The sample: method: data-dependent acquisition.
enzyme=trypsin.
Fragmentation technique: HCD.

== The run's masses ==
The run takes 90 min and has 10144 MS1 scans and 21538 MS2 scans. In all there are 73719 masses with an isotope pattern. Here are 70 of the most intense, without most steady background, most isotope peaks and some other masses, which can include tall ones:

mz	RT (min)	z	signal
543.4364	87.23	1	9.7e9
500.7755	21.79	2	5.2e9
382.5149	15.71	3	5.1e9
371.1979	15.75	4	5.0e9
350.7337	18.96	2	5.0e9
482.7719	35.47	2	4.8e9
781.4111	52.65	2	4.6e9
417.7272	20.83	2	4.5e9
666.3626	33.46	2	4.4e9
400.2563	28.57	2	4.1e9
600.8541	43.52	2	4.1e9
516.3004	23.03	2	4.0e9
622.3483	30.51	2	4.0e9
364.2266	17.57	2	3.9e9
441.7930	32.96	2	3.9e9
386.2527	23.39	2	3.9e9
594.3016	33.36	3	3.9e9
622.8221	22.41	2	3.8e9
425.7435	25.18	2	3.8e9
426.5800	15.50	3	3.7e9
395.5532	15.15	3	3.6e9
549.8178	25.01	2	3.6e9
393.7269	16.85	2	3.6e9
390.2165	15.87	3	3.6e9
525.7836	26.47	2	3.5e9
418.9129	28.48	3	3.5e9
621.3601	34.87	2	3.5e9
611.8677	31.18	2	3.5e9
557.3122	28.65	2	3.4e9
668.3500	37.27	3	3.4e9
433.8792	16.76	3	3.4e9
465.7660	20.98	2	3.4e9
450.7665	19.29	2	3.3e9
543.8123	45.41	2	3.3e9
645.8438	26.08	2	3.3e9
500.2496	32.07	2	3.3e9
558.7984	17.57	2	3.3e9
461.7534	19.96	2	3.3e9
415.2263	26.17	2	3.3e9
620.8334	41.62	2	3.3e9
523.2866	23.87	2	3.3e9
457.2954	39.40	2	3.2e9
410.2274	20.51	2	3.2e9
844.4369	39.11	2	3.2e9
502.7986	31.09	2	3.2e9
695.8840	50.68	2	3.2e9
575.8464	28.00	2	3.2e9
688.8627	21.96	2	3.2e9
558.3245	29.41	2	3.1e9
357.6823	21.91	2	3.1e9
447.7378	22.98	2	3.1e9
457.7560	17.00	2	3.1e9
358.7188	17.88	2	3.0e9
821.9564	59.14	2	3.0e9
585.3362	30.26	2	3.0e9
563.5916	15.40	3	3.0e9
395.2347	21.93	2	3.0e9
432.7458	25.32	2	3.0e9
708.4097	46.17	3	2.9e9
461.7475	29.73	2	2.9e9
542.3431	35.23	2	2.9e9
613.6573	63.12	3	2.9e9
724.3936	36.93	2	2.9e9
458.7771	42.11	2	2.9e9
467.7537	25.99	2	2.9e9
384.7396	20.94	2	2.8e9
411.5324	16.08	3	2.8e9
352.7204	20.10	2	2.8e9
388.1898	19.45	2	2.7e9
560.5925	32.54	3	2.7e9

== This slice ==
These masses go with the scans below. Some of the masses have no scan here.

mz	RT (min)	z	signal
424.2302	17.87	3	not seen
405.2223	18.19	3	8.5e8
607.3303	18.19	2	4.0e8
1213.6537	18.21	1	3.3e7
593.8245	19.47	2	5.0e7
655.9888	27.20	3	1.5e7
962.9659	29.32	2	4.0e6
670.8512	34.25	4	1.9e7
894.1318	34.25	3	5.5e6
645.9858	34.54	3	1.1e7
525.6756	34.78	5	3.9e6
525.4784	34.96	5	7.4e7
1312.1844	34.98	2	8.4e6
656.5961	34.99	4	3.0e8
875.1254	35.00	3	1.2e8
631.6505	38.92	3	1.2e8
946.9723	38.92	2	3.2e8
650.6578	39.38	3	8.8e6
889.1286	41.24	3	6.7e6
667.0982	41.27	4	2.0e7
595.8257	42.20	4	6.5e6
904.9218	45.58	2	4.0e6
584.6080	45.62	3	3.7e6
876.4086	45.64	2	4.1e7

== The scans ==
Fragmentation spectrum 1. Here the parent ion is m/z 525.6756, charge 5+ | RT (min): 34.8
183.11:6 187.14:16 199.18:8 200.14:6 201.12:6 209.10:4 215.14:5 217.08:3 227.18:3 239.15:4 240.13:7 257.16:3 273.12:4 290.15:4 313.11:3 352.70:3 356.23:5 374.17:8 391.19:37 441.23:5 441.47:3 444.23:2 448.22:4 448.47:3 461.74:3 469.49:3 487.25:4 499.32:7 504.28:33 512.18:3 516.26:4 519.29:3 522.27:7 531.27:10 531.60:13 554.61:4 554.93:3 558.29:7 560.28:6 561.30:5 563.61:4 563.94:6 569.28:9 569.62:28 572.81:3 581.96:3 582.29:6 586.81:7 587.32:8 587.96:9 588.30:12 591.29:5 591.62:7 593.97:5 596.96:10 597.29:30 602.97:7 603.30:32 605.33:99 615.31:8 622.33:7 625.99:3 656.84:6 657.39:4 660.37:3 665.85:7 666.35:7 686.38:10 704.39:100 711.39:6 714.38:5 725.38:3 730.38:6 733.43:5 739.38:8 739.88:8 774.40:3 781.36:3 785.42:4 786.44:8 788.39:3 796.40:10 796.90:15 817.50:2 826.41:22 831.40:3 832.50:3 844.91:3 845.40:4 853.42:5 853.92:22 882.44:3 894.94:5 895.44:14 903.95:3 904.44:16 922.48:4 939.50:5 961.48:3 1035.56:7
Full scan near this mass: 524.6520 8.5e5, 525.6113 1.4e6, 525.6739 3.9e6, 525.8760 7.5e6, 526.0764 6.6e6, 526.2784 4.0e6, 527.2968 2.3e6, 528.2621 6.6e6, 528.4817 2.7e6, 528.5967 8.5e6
Assignment: KQVSDGVAHIHASFNN(+0.98)TIVTITDR, probability 0.55; or KQVSDGVAHIHASFN(+0.98)NTIVTITDR, probability 0.45
Marked peaks, assuming the first: 183.11 = internal VT-H2O, 187.14 = internal TI-CO, 201.12 = internal VT, 209.10 = internal AH, 215.14 = internal TI, 217.08 = internal N(+0.98)T, 239.15 = b2-H2O, 240.13 = b2-NH3, 257.16 = b2, 273.12 = y2-NH3, 290.15 = y2, 352.70 = y6++, 356.23 = b3, 374.17 = y3-NH3, 391.19 = y3, 444.23 = b13+++, 461.74 = b9++, 487.25 = y4-NH3, 504.28 = y4, 522.27 = p-NH3^5, 531.27 = b15+++, 531.60 = b15+++ isotope, 558.29 = b5, 569.62 = b16+++, 586.81 = b11++, 587.32 = y5-H2O, 588.30 = y5-NH3, 597.29 = b6-H2O, 603.30 = b17+++, 605.33 = y5, 615.31 = b6, 622.33 = b12++, 656.84 = b13-H2O++, 665.85 = b13++, 666.35 = b13++ isotope, 686.38 = y6-H2O, 704.39 = y6, 714.38 = b7, 730.38 = b14-H2O++, 739.38 = b14++, 739.88 = b14++ isotope, 785.42 = b8, 796.40 = b15++, 796.90 = b15++ isotope, 844.91 = b16-H2O++, 845.40 = b16-NH3++, 853.92 = b16++, 895.44 = b17-H2O++, 904.44 = b17++, 922.48 = b9, 1035.56 = b10

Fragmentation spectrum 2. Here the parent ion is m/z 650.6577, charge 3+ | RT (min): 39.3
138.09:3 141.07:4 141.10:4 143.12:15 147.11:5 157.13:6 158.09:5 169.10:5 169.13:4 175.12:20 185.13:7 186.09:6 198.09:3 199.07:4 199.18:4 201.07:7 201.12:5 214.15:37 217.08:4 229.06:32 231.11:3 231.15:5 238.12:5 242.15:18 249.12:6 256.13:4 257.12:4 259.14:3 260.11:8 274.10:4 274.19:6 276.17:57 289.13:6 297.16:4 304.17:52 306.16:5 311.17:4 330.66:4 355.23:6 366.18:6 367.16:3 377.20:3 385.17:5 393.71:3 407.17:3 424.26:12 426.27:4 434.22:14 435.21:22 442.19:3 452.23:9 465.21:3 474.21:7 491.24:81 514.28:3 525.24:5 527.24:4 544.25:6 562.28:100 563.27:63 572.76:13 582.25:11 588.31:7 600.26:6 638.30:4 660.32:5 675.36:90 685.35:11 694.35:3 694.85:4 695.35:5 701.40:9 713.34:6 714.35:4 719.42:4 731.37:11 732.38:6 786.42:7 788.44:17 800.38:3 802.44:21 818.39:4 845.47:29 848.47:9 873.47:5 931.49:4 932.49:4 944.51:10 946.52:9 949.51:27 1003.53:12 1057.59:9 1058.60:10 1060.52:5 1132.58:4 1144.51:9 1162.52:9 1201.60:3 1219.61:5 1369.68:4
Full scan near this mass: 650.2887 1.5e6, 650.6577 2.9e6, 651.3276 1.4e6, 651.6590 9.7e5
Assignment: (+57.02)-VFMQPASEGTGIIAGGAMR, probability 0.70
Marked peaks: 141.10 = internal PA-CO, 157.13 = internal IA-CO, 158.09 = y1-NH3, 169.10 = internal PA, 175.12 = y1, 185.13 = internal IA, 186.09 = internal AGG, 199.07 = internal SE-H2O, 217.08 = internal SE, 238.12 = internal PAS-H2O, 242.15 = internal IAG, 256.13 = internal PAS, 257.12 = internal AGGA, 260.11 = internal MQ, 274.10 = internal SEG, 276.17 = a2, 289.13 = y2-NH3, 297.16 = internal QPA, 304.17 = b2, 306.16 = y2, 355.23 = internal GIIA, 377.20 = y3, 385.17 = internal PASE, 407.17 = internal FMQ, 434.22 = y4, 435.21 = b3, 442.19 = internal PASEG, 474.21 = y5-NH3, 491.24 = y5, 562.28 = y6, 563.27 = b4, 660.32 = b5, 675.36 = y7, 685.35 = y15-H2O++, 694.35 = y15++, 694.85 = y15++ isotope, 695.35 = y15++ 2nd isotope, 713.34 = b6-H2O, 788.44 = y8, 800.38 = b7-H2O, 818.39 = b7, 845.47 = y9, 946.52 = y10, 1003.53 = y11, 1132.58 = y12, 1144.51 = b11-H2O, 1162.52 = b11, 1201.60 = y13-H2O, 1219.61 = y13, 1369.68 = y15-H2O

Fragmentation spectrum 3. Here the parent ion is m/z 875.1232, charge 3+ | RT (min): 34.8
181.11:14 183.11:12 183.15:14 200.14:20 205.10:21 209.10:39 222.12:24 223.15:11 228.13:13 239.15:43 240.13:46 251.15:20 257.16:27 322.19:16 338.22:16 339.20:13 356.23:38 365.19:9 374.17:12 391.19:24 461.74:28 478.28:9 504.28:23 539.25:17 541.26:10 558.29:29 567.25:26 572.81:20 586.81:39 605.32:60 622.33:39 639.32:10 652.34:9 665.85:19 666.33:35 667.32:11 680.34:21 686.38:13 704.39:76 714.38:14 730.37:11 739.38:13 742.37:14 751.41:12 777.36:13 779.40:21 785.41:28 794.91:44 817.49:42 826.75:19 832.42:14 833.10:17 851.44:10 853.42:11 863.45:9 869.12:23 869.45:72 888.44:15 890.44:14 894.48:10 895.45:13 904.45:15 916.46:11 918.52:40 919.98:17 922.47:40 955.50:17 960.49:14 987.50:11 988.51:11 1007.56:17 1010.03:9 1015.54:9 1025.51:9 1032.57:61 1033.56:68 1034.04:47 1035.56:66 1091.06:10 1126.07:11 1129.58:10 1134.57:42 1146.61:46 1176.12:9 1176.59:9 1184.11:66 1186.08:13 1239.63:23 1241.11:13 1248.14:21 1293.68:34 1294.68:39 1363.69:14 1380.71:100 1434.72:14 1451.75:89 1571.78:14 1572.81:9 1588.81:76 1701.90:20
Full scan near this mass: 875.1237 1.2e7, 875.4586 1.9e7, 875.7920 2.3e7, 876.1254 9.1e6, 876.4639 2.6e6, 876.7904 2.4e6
Assignment: KQVSDGVAHIHASFNNTIVTITDR, probability 0.99
Marked peaks: 181.11 = internal AH-CO, 200.14 = internal QV-CO, 209.10 = internal AH, 223.15 = internal HI-CO, 228.13 = internal QV, 239.15 = b2-H2O, 240.13 = b2-NH3, 251.15 = internal HI, 257.16 = b2, 322.19 = internal AHI, 338.22 = b3-H2O, 339.20 = b3-NH3, 356.23 = b3, 365.19 = internal GVAH, 374.17 = y3-NH3, 391.19 = y3, 461.74 = b9++, 504.28 = y4, 541.26 = b5-NH3, 558.29 = b5, 586.81 = b11++, 605.32 = y5, 622.33 = b12++, 665.85 = b13++, 686.38 = y6-H2O, 704.39 = y6, 714.38 = b7, 730.37 = b14-H2O++, 739.38 = b14++, 785.41 = b8, 794.91 = y14++, 832.42 = y23+++, 851.44 = y15++, 853.42 = b16++, 869.12 = p-H2O+++, 869.45 = p-NH3+++, 894.48 = a9, 918.52 = y8, 919.98 = y16++, 922.47 = b9, 955.50 = y17++, 960.49 = b18++, 1007.56 = a10, 1010.03 = b19++, 1015.54 = y9-NH3, 1032.57 = y9, 1035.56 = b10, 1091.06 = y20++, 1126.07 = y21-NH3++, 1129.58 = y10-NH3, 1134.57 = y21++, 1146.61 = y10, 1184.11 = y22++, 1239.63 = y23-NH3++, 1248.14 = y23++, 1293.68 = y11, 1294.68 = y11 isotope, 1363.69 = y12-NH3, 1380.71 = y12, 1434.72 = y13-NH3, 1451.75 = y13, 1571.78 = y14-NH3, 1588.81 = y14, 1701.90 = y15

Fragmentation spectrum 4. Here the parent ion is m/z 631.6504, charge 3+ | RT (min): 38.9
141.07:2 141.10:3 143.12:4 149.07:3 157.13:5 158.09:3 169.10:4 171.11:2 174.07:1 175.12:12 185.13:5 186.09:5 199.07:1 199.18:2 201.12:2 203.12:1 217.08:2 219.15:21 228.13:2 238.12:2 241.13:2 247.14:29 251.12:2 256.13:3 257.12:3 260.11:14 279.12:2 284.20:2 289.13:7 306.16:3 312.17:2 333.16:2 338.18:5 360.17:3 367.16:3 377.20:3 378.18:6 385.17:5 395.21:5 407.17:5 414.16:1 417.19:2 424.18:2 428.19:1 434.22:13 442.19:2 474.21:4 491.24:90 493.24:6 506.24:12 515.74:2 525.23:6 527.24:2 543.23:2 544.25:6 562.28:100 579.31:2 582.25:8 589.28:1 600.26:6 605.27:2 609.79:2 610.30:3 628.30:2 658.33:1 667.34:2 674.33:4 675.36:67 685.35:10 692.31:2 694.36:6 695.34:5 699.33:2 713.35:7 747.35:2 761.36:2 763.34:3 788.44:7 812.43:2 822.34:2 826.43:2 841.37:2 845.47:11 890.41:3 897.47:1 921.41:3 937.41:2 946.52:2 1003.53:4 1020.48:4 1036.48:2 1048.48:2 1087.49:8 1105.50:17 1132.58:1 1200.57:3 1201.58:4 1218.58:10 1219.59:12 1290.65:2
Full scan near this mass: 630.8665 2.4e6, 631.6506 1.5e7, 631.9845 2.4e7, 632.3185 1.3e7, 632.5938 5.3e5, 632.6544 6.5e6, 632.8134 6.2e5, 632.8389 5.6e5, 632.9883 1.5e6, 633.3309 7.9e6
Assignment: VFMQPASEGTGIIAGGAMR, probability 0.99
Marked peaks: 141.10 = internal PA-CO, 143.12 = internal GI-CO, 157.13 = internal IA-CO, 158.09 = y1-NH3, 169.10 = internal PA, 171.11 = internal GI, 175.12 = y1, 185.13 = internal IA, 186.09 = internal AGG, 199.07 = internal SE-H2O, 217.08 = internal SE, 219.15 = a2, 238.12 = internal PAS-H2O, 247.14 = b2, 251.12 = internal FM-CO, 256.13 = internal PAS, 257.12 = internal AGGA, 260.11 = internal MQ, 279.12 = internal FM, 284.20 = internal GII, 289.13 = y2-NH3, 306.16 = y2, 338.18 = y7++, 360.17 = b3-H2O, 377.20 = y3, 378.18 = b3, 385.17 = internal PASE, 407.17 = internal FMQ, 417.19 = y4-NH3, 428.19 = internal MQPA, 434.22 = y4, 442.19 = internal PASEG, 474.21 = y5-NH3, 491.24 = y5, 506.24 = b4, 562.28 = y6, 658.33 = y7-NH3, 674.33 = b6, 675.36 = y7, 685.35 = y15-H2O++, 694.36 = y15++, 761.36 = b7, 788.44 = y8, 845.47 = y9, 890.41 = b8, 946.52 = y10, 1003.53 = y11, 1048.48 = b10, 1087.49 = b11-H2O, 1105.50 = b11, 1132.58 = y12, 1200.57 = b12-H2O, 1201.58 = b12-H2O isotope, 1218.58 = b12, 1219.59 = b12 isotope, 1290.65 = y14
Likely interfering peptide: KGEMNFDVVIASPDAM(+15.99)R, charge 3, m/z 632.64; its peaks: 605.27 = y5, 763.34 = y7, 921.41 = b8, 1020.48 = b9

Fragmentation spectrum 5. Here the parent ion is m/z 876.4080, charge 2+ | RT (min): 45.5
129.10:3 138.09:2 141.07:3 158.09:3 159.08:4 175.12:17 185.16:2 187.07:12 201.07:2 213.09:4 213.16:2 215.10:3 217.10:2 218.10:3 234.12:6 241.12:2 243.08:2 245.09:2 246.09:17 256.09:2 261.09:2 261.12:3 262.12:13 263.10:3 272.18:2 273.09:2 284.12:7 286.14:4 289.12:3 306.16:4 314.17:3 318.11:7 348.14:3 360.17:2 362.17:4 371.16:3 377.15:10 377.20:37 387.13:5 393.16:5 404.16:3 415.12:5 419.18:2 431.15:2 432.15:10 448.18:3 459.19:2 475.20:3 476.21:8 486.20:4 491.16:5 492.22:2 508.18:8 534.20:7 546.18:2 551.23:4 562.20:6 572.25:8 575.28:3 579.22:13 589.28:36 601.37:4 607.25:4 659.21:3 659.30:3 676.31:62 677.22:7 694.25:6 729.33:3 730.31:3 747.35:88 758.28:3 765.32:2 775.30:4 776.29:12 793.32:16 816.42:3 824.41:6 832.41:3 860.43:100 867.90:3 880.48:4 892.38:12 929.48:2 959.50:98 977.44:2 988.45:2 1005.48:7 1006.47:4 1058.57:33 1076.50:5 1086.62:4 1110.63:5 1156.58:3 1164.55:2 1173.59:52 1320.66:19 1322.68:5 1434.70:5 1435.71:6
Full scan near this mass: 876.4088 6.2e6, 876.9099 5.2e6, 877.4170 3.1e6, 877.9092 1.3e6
Assignment: GEMNFDVVIASPDAMR, probability 0.99
Marked peaks: 158.09 = y1-NH3, 159.08 = a2, 175.12 = y1, 185.16 = internal VI-CO, 187.07 = b2, 213.09 = internal PD, 213.16 = internal VI, 215.10 = internal DV, 218.10 = internal MN-CO, 234.12 = internal NF-CO, 243.08 = internal EM-H2O, 246.09 = internal MN, 261.09 = internal EM, 262.12 = internal NF, 263.10 = internal FD, 284.12 = internal PDA, 306.16 = y2, 314.17 = internal DVV, 318.11 = b3, 360.17 = y3-NH3, 362.17 = internal FDV, 371.16 = internal ASPD, 377.15 = internal NFD, 377.20 = y3, 393.16 = internal MNF, 404.16 = a4, 432.15 = b4, 475.20 = y4-NH3, 476.21 = internal NFDV, 492.22 = y4, 508.18 = internal MNFD, 551.23 = a5, 562.20 = b5-NH3, 572.25 = y5-NH3, 579.22 = b5, 589.28 = y5, 676.31 = y6, 677.22 = b6-NH3, 694.25 = b6, 729.33 = y7-H2O, 747.35 = y7, 765.32 = a7, 775.30 = b7-H2O, 776.29 = b7-NH3, 793.32 = b7, 860.43 = y8, 867.90 = p-NH3++, 892.38 = b8, 959.50 = y9, 988.45 = b9-NH3, 1005.48 = b9, 1058.57 = y10, 1076.50 = b10, 1156.58 = y11-NH3, 1173.59 = y11, 1320.66 = y12, 1434.70 = y13, 1435.71 = y13 isotope

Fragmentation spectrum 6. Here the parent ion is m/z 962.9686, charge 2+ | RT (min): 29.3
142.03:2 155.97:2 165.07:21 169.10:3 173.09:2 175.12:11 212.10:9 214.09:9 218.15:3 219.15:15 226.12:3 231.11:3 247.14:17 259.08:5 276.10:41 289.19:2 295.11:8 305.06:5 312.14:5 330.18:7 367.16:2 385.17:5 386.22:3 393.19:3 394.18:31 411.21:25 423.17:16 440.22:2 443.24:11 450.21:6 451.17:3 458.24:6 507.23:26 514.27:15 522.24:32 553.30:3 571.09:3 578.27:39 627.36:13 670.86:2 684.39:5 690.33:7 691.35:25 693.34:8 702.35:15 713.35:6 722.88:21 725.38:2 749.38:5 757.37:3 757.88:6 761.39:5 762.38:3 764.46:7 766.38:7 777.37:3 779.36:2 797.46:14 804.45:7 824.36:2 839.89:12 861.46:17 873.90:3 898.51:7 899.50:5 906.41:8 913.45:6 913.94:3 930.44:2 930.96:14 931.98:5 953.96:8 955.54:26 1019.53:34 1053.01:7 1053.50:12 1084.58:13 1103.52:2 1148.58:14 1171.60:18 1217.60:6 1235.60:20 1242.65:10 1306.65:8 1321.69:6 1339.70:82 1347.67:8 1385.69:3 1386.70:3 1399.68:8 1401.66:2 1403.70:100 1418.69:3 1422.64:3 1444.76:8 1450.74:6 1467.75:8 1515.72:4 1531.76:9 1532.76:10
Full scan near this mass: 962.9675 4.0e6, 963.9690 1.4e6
Assignment: unassigned

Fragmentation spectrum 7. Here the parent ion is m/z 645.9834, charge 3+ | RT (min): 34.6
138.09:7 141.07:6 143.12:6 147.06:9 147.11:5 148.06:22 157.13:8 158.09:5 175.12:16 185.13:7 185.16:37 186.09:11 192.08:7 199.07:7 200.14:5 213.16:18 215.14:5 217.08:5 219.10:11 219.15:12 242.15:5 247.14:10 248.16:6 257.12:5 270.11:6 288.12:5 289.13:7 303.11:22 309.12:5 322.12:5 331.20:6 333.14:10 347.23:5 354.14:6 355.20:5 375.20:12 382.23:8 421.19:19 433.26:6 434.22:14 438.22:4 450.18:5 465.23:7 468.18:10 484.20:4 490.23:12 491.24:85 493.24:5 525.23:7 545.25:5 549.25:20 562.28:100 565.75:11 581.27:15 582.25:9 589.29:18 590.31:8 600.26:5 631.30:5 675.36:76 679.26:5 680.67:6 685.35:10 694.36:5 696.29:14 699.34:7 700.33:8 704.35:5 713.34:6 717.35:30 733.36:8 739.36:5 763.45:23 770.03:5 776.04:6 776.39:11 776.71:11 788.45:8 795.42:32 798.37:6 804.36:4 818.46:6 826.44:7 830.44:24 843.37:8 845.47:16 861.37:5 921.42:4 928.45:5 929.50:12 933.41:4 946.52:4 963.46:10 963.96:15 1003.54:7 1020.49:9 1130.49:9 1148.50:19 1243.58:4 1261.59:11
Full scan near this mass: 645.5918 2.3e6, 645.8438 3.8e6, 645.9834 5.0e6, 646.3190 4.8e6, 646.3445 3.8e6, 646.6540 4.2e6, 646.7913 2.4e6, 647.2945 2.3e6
Compared with scan 4, the neutral mass is about 43.00 Da heavier. The peaks in common include that scan's y5, y6, y7, y8, y9, y10, y11 and y15++. Shifted by that mass: scan 4's b3 to 421.19, b4 to 549.25, b7 to 804.36, b8 to 933.41, b11 to 1148.50.
Assignment: (+43.01)-VFMQPASEGTGIIAGGAMR, probability 0.70
Marked peaks: 157.13 = internal IA-CO, 158.09 = y1-NH3, 175.12 = y1, 185.13 = internal IA, 186.09 = internal AGG, 199.07 = internal SE-H2O, 217.08 = internal SE, 242.15 = internal IAG, 257.12 = internal AGGA, 270.11 = internal ASE-H2O, 288.12 = internal ASE, 289.13 = y2-NH3, 421.19 = b3, 434.22 = y4, 491.24 = y5, 545.25 = y6-NH3, 549.25 = b4, 562.28 = y6, 675.36 = y7, 685.35 = y15-H2O++, 694.36 = y15++, 699.34 = b6-H2O, 717.35 = b6, 788.45 = y8, 804.36 = b7, 845.47 = y9, 929.50 = y10-NH3, 933.41 = b8, 946.52 = y10, 1003.54 = y11, 1130.49 = b11-H2O, 1148.50 = b11, 1243.58 = b12-H2O, 1261.59 = b12

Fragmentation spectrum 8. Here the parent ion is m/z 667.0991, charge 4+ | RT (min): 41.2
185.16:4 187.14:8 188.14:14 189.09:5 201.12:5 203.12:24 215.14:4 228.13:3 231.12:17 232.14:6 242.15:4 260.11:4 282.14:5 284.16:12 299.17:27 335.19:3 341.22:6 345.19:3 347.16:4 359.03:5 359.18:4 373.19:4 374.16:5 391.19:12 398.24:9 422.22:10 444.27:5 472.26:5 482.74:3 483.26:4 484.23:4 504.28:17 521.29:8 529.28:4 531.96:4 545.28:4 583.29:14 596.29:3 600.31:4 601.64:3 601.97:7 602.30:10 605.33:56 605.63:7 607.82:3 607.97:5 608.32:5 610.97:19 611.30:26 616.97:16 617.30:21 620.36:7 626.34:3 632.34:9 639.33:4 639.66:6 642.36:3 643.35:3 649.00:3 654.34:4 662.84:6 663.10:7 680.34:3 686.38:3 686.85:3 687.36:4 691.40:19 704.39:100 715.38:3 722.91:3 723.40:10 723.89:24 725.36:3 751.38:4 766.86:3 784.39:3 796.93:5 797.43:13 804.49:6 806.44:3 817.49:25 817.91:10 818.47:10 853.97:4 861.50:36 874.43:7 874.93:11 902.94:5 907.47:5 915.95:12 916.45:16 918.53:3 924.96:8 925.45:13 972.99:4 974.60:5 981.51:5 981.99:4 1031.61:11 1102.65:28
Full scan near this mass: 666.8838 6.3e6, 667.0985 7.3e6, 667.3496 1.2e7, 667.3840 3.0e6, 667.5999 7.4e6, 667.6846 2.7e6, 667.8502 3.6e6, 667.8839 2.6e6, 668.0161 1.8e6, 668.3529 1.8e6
Against scan 3, this peptide measures about 42.02 Da heavier. Shared peaks include that scan's y3, y4, y5, y6 and y8. Shifted by that mass, divided by the ion's charge: scan 3's b2 to 299.17, b3 to 398.24, b5 to 600.31, b9++ to 482.74, b11++ to 607.82.
Assignment: K(+42.01)QVSDGVAHIHASFNNTIVTITDR, probability 0.90
Marked peaks: 187.14 = internal TI-CO, 201.12 = internal VT, 215.14 = internal TI, 228.13 = internal QV, 282.14 = b2-NH3, 299.17 = b2, 373.19 = y3-H2O, 374.16 = y3-NH3, 391.19 = y3, 398.24 = b3, 482.74 = b9++, 504.28 = y4, 545.28 = b15+++, 583.29 = b16+++, 600.31 = b5, 605.33 = y5, 607.82 = b11++, 616.97 = b17+++, 617.30 = b17+++ isotope, 643.35 = b12++, 662.84 = p-NH3++++, 663.10 = p-NH3++++ isotope, 686.38 = y6-H2O, 686.85 = b13++, 687.36 = y6-NH3, 704.39 = y6, 751.38 = b14-H2O++, 817.49 = y7, 874.43 = b16++, 874.93 = b16++ isotope, 915.95 = b17-H2O++, 916.45 = b17-NH3++, 918.53 = y8, 924.96 = b17++, 925.45 = b17++ isotope, 972.99 = b18-NH3++

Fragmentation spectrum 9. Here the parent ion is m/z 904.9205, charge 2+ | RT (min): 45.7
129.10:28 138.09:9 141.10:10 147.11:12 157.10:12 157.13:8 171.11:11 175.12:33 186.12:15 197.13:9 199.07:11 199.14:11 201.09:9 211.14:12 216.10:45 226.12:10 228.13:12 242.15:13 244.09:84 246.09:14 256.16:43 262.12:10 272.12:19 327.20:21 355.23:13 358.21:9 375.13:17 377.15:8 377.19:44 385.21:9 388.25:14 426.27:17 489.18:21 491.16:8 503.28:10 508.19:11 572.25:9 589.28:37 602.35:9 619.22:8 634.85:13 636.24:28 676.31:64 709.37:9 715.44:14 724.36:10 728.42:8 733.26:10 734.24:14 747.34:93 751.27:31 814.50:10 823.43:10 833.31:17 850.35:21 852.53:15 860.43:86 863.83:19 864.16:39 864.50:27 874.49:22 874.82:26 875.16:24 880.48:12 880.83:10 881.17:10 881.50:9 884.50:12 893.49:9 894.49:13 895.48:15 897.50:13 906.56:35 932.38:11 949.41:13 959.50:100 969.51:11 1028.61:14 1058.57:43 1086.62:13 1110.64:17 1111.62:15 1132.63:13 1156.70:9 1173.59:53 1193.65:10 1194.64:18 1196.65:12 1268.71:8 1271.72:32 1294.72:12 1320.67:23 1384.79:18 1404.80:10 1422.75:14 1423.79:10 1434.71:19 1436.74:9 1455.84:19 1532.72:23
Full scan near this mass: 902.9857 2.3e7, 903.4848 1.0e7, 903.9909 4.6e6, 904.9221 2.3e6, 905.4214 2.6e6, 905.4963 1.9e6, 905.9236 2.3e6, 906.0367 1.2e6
Compared with scan 5, this peptide measures about 57.02 Da heavier. Recurring here: that scan's y6, y7, y8, y9, y10, y11, y12 and y13. Shifted by that mass: scan 5's b2 to 244.09, b3 to 375.13, b4 to 489.18, b5 to 636.24, b6 to 751.27.
Assignment: GE(+57.02)MNFDVVIASPDAMR, probability 0.50; or (+57.02)-GEMNFDVVIASPDAMR, probability 0.15
Marked peaks, assuming the first: 175.12 = y1, 199.14 = internal VV, 216.10 = a2, 244.09 = b2, 246.09 = internal MN, 262.12 = internal NF, 375.13 = b3, 377.15 = internal NFD, 377.19 = y3, 489.18 = b4, 508.19 = internal MNFD, 572.25 = y5-NH3, 589.28 = y5, 619.22 = b5-NH3, 636.24 = b5, 676.31 = y6, 733.26 = b6-H2O, 734.24 = b6-NH3, 747.34 = y7, 751.27 = b6, 833.31 = b7-NH3, 850.35 = b7, 860.43 = y8, 932.38 = b8-NH3, 949.41 = b8, 959.50 = y9, 1058.57 = y10, 1173.59 = y11, 1320.67 = y12, 1434.71 = y13

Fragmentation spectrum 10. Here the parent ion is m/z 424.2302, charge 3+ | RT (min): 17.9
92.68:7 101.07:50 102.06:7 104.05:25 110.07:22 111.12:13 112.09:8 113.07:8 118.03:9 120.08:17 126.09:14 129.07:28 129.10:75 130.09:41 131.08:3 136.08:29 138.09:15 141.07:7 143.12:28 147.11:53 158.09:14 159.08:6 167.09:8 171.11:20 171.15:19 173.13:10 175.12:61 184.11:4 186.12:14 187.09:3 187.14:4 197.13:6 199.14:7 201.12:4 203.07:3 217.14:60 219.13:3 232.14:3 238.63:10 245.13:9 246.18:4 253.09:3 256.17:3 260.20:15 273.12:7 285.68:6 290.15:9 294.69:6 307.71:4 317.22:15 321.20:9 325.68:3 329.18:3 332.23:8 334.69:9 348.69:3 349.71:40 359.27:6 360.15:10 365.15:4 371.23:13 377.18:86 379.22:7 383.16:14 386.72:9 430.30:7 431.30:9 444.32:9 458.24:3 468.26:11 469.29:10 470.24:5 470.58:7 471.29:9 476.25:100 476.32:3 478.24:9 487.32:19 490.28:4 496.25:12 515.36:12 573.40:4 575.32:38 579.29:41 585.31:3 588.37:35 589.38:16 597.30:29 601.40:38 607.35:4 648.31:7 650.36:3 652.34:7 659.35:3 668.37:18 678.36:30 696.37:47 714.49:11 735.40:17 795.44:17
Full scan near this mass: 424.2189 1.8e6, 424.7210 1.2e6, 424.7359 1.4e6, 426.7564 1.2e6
Assignment: (+57.02)-TSHITVVVSDR, probability 0.60; or TSH(+57.02)ITVVVSDR, probability 0.15
Marked peaks, assuming the first: 110.07 = immonium H, 112.09 = immonium R-NH3, 131.08 = a1, 158.09 = y1-NH3, 159.08 = b1, 175.12 = y1, 238.63 = y4++, 273.12 = y2-NH3, 290.15 = y2, 329.18 = y6-NH3++, 348.69 = b6++, 360.15 = y3-NH3, 365.15 = b3-H2O, 377.18 = y3, 383.16 = b3, 458.24 = y4-H2O, 468.26 = a4, 476.25 = y4, 478.24 = b4-H2O, 496.25 = b4, 575.32 = y5, 579.29 = b5-H2O, 597.30 = b5, 668.37 = a6, 678.36 = b6-H2O, 696.37 = b6, 795.44 = b7

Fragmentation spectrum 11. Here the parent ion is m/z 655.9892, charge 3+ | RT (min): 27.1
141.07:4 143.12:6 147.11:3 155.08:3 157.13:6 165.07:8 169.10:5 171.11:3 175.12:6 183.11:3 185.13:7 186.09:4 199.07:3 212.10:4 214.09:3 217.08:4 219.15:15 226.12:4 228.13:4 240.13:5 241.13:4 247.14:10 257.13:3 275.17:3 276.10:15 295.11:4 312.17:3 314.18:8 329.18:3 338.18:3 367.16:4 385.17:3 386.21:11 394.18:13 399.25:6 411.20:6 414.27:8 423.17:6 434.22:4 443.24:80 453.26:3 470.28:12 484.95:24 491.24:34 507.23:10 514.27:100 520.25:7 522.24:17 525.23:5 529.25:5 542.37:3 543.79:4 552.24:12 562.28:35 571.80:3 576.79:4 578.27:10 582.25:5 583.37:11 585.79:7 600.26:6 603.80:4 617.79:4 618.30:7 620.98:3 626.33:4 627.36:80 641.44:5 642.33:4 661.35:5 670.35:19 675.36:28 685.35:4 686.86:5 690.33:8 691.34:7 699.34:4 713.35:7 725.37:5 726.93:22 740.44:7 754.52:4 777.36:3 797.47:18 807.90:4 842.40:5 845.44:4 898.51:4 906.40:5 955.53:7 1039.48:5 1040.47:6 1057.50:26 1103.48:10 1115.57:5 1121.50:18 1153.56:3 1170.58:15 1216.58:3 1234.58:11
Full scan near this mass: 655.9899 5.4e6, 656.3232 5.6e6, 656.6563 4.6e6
Assignment: not identified

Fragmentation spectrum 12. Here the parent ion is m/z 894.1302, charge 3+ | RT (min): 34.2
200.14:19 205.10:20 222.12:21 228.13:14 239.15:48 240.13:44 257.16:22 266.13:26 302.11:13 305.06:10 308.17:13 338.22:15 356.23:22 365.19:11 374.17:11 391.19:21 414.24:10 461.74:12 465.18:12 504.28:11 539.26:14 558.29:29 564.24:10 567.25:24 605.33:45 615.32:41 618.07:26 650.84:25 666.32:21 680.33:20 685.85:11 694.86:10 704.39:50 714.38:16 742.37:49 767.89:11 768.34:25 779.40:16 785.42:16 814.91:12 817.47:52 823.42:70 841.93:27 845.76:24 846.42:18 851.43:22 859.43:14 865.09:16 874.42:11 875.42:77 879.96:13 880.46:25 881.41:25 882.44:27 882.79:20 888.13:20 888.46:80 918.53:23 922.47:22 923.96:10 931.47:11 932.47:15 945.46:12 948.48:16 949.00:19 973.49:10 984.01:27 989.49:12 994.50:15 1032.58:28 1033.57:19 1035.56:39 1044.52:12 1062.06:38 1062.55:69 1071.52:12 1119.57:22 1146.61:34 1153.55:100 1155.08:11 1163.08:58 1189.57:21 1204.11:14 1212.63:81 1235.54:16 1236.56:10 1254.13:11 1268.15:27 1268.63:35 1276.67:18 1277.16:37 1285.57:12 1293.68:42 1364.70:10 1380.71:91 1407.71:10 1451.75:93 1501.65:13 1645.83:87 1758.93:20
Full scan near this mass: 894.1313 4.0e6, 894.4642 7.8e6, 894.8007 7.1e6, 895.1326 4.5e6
Against scan 3, the neutral mass is about 57.02 Da heavier. Recurring here: that scan's y5, y6, y8, y9, y10, y11, y12 and y13. Shifted by that mass, divided by the ion's charge: scan 3's b11++ to 615.32, b12++ to 650.84, b14++ to 767.89, y14 to 1645.83, y14++ to 823.42.
Assignment: KQVSDGVAHIH(+57.02)ASFNNTIVTITDR, probability 0.90
Marked peaks: 200.14 = internal QV-CO, 228.13 = internal QV, 239.15 = b2-H2O, 240.13 = b2-NH3, 257.16 = b2, 266.13 = internal H(+57.02)A, 308.17 = internal IH(+57.02), 338.22 = b3-H2O, 356.23 = b3, 365.19 = internal GVAH, 374.17 = y3-NH3, 391.19 = y3, 461.74 = b9++, 504.28 = y4, 558.29 = b5, 605.33 = y5, 615.32 = b11++, 650.84 = b12++, 685.85 = b13-NH3++, 704.39 = y6, 714.38 = b7, 767.89 = b14++, 785.42 = b8, 814.91 = y14-NH3++, 817.47 = y7, 823.42 = y14++, 851.43 = y23+++, 879.96 = y15++, 880.46 = y15++ isotope, 888.13 = p-H2O+++, 888.46 = p-NH3+++, 918.53 = y8, 922.47 = b9, 923.96 = b17-NH3++, 932.47 = b17++, 948.48 = y16++, 984.01 = y17++, 1032.58 = y9, 1035.56 = b10, 1062.06 = y19++, 1062.55 = y19++ isotope, 1119.57 = y20++, 1146.61 = y10, 1163.08 = y21++, 1204.11 = y22-NH3++, 1212.63 = y22++, 1268.15 = y23-NH3++, 1293.68 = y11, 1380.71 = y12, 1451.75 = y13, 1645.83 = y14, 1758.93 = y15

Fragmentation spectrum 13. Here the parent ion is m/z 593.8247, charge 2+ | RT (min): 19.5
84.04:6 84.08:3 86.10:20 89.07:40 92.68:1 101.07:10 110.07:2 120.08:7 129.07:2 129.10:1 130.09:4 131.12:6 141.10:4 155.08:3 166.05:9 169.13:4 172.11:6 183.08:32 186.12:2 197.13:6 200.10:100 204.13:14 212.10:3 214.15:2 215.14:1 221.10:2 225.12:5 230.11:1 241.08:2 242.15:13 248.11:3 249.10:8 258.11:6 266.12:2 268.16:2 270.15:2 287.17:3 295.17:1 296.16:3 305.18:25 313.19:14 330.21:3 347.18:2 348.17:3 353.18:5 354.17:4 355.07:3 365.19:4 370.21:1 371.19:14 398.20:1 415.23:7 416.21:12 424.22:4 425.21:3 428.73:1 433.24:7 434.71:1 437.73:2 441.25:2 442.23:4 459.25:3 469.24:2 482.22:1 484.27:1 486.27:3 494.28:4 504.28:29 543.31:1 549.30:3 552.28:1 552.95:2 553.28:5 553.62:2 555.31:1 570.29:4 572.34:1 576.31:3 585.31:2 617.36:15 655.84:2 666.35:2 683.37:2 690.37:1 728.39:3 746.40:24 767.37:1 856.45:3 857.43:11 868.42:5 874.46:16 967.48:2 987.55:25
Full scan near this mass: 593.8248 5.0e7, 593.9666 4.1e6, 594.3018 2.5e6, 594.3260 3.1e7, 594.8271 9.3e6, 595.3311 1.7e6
Assignment: unassigned

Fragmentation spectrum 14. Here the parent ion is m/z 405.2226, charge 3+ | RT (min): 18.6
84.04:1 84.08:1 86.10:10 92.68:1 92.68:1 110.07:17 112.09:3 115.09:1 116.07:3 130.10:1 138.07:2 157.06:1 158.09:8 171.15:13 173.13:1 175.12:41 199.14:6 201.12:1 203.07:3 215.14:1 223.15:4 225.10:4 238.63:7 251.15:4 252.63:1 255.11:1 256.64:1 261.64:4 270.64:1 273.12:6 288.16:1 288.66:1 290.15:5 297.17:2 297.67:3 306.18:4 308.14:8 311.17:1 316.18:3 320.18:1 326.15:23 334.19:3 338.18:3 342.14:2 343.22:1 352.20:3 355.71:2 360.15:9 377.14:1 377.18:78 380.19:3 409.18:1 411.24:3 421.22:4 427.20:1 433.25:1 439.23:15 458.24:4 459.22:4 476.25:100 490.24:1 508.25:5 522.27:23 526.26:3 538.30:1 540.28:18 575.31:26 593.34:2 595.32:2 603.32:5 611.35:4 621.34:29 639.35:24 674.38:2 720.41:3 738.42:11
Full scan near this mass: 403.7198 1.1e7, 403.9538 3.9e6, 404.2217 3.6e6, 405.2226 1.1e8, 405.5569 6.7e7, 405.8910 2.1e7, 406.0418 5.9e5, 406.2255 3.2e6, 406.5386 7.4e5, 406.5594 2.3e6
Assignment: TSHITVVVSDR, probability 0.99
Marked peaks: 86.10 = immonium L/I, 110.07 = immonium H, 112.09 = immonium R-NH3, 158.09 = y1-NH3, 171.15 = internal VV-CO, 173.13 = internal TV-CO, 175.12 = y1, 199.14 = internal VV, 201.12 = internal TV, 203.07 = internal SD, 215.14 = internal IT, 223.15 = internal HI-CO, 225.10 = internal SH, 238.63 = y4++, 251.15 = internal HI, 261.64 = b5-H2O++, 270.64 = b5++, 273.12 = y2-NH3, 288.16 = y5++, 290.15 = y2, 308.14 = b3-H2O, 311.17 = b6-H2O++, 320.18 = b6++, 326.15 = b3, 334.19 = internal HIT-H2O, 338.18 = internal SHI, 352.20 = internal HIT, 360.15 = y3-NH3, 377.18 = y3, 411.24 = a4, 421.22 = b4-H2O, 439.23 = b4, 458.24 = y4-H2O, 459.22 = y4-NH3, 476.25 = y4, 522.27 = b5-H2O, 540.28 = b5, 575.31 = y5, 611.35 = a6, 621.34 = b6-H2O, 639.35 = b6, 674.38 = y6, 720.41 = b7-H2O, 738.42 = b7

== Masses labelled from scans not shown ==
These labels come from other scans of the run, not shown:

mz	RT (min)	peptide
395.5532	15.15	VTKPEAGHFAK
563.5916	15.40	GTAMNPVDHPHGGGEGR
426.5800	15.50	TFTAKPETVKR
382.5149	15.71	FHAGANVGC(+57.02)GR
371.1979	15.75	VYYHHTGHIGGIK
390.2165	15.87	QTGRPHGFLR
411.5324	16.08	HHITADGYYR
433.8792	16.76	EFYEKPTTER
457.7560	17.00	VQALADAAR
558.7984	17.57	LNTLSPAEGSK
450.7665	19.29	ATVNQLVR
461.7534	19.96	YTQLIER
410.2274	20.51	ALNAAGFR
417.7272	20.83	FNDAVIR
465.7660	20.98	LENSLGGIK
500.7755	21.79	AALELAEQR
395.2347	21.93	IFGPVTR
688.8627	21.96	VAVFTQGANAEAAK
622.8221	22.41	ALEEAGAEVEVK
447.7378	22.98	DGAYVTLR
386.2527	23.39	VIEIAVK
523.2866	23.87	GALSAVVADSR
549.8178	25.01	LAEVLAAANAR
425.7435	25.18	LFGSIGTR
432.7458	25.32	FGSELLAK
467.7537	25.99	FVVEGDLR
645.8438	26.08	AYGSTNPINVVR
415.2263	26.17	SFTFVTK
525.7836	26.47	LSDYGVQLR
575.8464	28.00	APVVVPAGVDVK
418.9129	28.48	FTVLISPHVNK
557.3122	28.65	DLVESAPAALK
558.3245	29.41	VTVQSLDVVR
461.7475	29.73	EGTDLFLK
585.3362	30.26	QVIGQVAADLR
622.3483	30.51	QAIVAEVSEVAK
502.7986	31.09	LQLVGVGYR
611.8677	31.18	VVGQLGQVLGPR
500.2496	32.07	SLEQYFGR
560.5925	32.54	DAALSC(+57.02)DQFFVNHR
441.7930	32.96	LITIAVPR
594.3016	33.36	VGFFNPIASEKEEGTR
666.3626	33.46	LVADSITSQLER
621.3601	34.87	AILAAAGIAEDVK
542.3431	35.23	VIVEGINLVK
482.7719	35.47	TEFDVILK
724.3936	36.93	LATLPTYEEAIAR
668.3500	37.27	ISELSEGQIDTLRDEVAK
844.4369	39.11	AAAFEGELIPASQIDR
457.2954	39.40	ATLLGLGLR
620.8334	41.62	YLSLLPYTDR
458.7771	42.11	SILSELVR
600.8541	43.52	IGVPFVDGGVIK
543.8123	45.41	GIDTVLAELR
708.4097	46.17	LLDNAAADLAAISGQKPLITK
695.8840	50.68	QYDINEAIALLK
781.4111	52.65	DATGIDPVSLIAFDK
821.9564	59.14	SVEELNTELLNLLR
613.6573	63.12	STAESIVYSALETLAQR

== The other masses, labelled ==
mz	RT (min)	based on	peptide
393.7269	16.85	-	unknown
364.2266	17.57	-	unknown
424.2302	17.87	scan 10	(+57.02)-TSHITVVVSDR (uncertain)
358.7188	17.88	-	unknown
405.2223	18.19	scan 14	TSHITVVVSDR
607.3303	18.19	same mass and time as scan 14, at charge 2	TSHITVVVSDR
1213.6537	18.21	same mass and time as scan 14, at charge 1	TSHITVVVSDR
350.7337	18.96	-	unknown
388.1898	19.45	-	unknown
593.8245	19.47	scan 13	unknown
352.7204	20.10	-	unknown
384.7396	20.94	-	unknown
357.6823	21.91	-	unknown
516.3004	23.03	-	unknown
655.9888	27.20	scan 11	unknown
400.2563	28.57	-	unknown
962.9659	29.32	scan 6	unknown
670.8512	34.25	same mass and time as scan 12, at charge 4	KQVSDGVAHIH(+57.02)ASFNNTIVTITDR
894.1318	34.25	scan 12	KQVSDGVAHIH(+57.02)ASFNNTIVTITDR
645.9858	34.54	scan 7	(+43.01)-VFMQPASEGTGIIAGGAMR (uncertain)
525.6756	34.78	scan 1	KQVSDGVAHIHASFNN(+0.98)TIVTITDR (site uncertain)
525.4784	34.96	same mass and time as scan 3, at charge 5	KQVSDGVAHIHASFNNTIVTITDR
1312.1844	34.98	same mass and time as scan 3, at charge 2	KQVSDGVAHIHASFNNTIVTITDR
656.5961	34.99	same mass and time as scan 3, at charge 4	KQVSDGVAHIHASFNNTIVTITDR
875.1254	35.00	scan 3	KQVSDGVAHIHASFNNTIVTITDR
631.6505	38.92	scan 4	VFMQPASEGTGIIAGGAMR
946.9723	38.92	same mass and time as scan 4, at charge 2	VFMQPASEGTGIIAGGAMR
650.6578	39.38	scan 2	(+57.02)-VFMQPASEGTGIIAGGAMR (uncertain)
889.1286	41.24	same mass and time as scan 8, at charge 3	K(+42.01)QVSDGVAHIHASFNNTIVTITDR
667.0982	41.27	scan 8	K(+42.01)QVSDGVAHIHASFNNTIVTITDR
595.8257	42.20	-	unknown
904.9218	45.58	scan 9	GE(+57.02)MNFDVVIASPDAMR (uncertain)
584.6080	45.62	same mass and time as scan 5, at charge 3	GEMNFDVVIASPDAMR
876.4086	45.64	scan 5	GEMNFDVVIASPDAMR
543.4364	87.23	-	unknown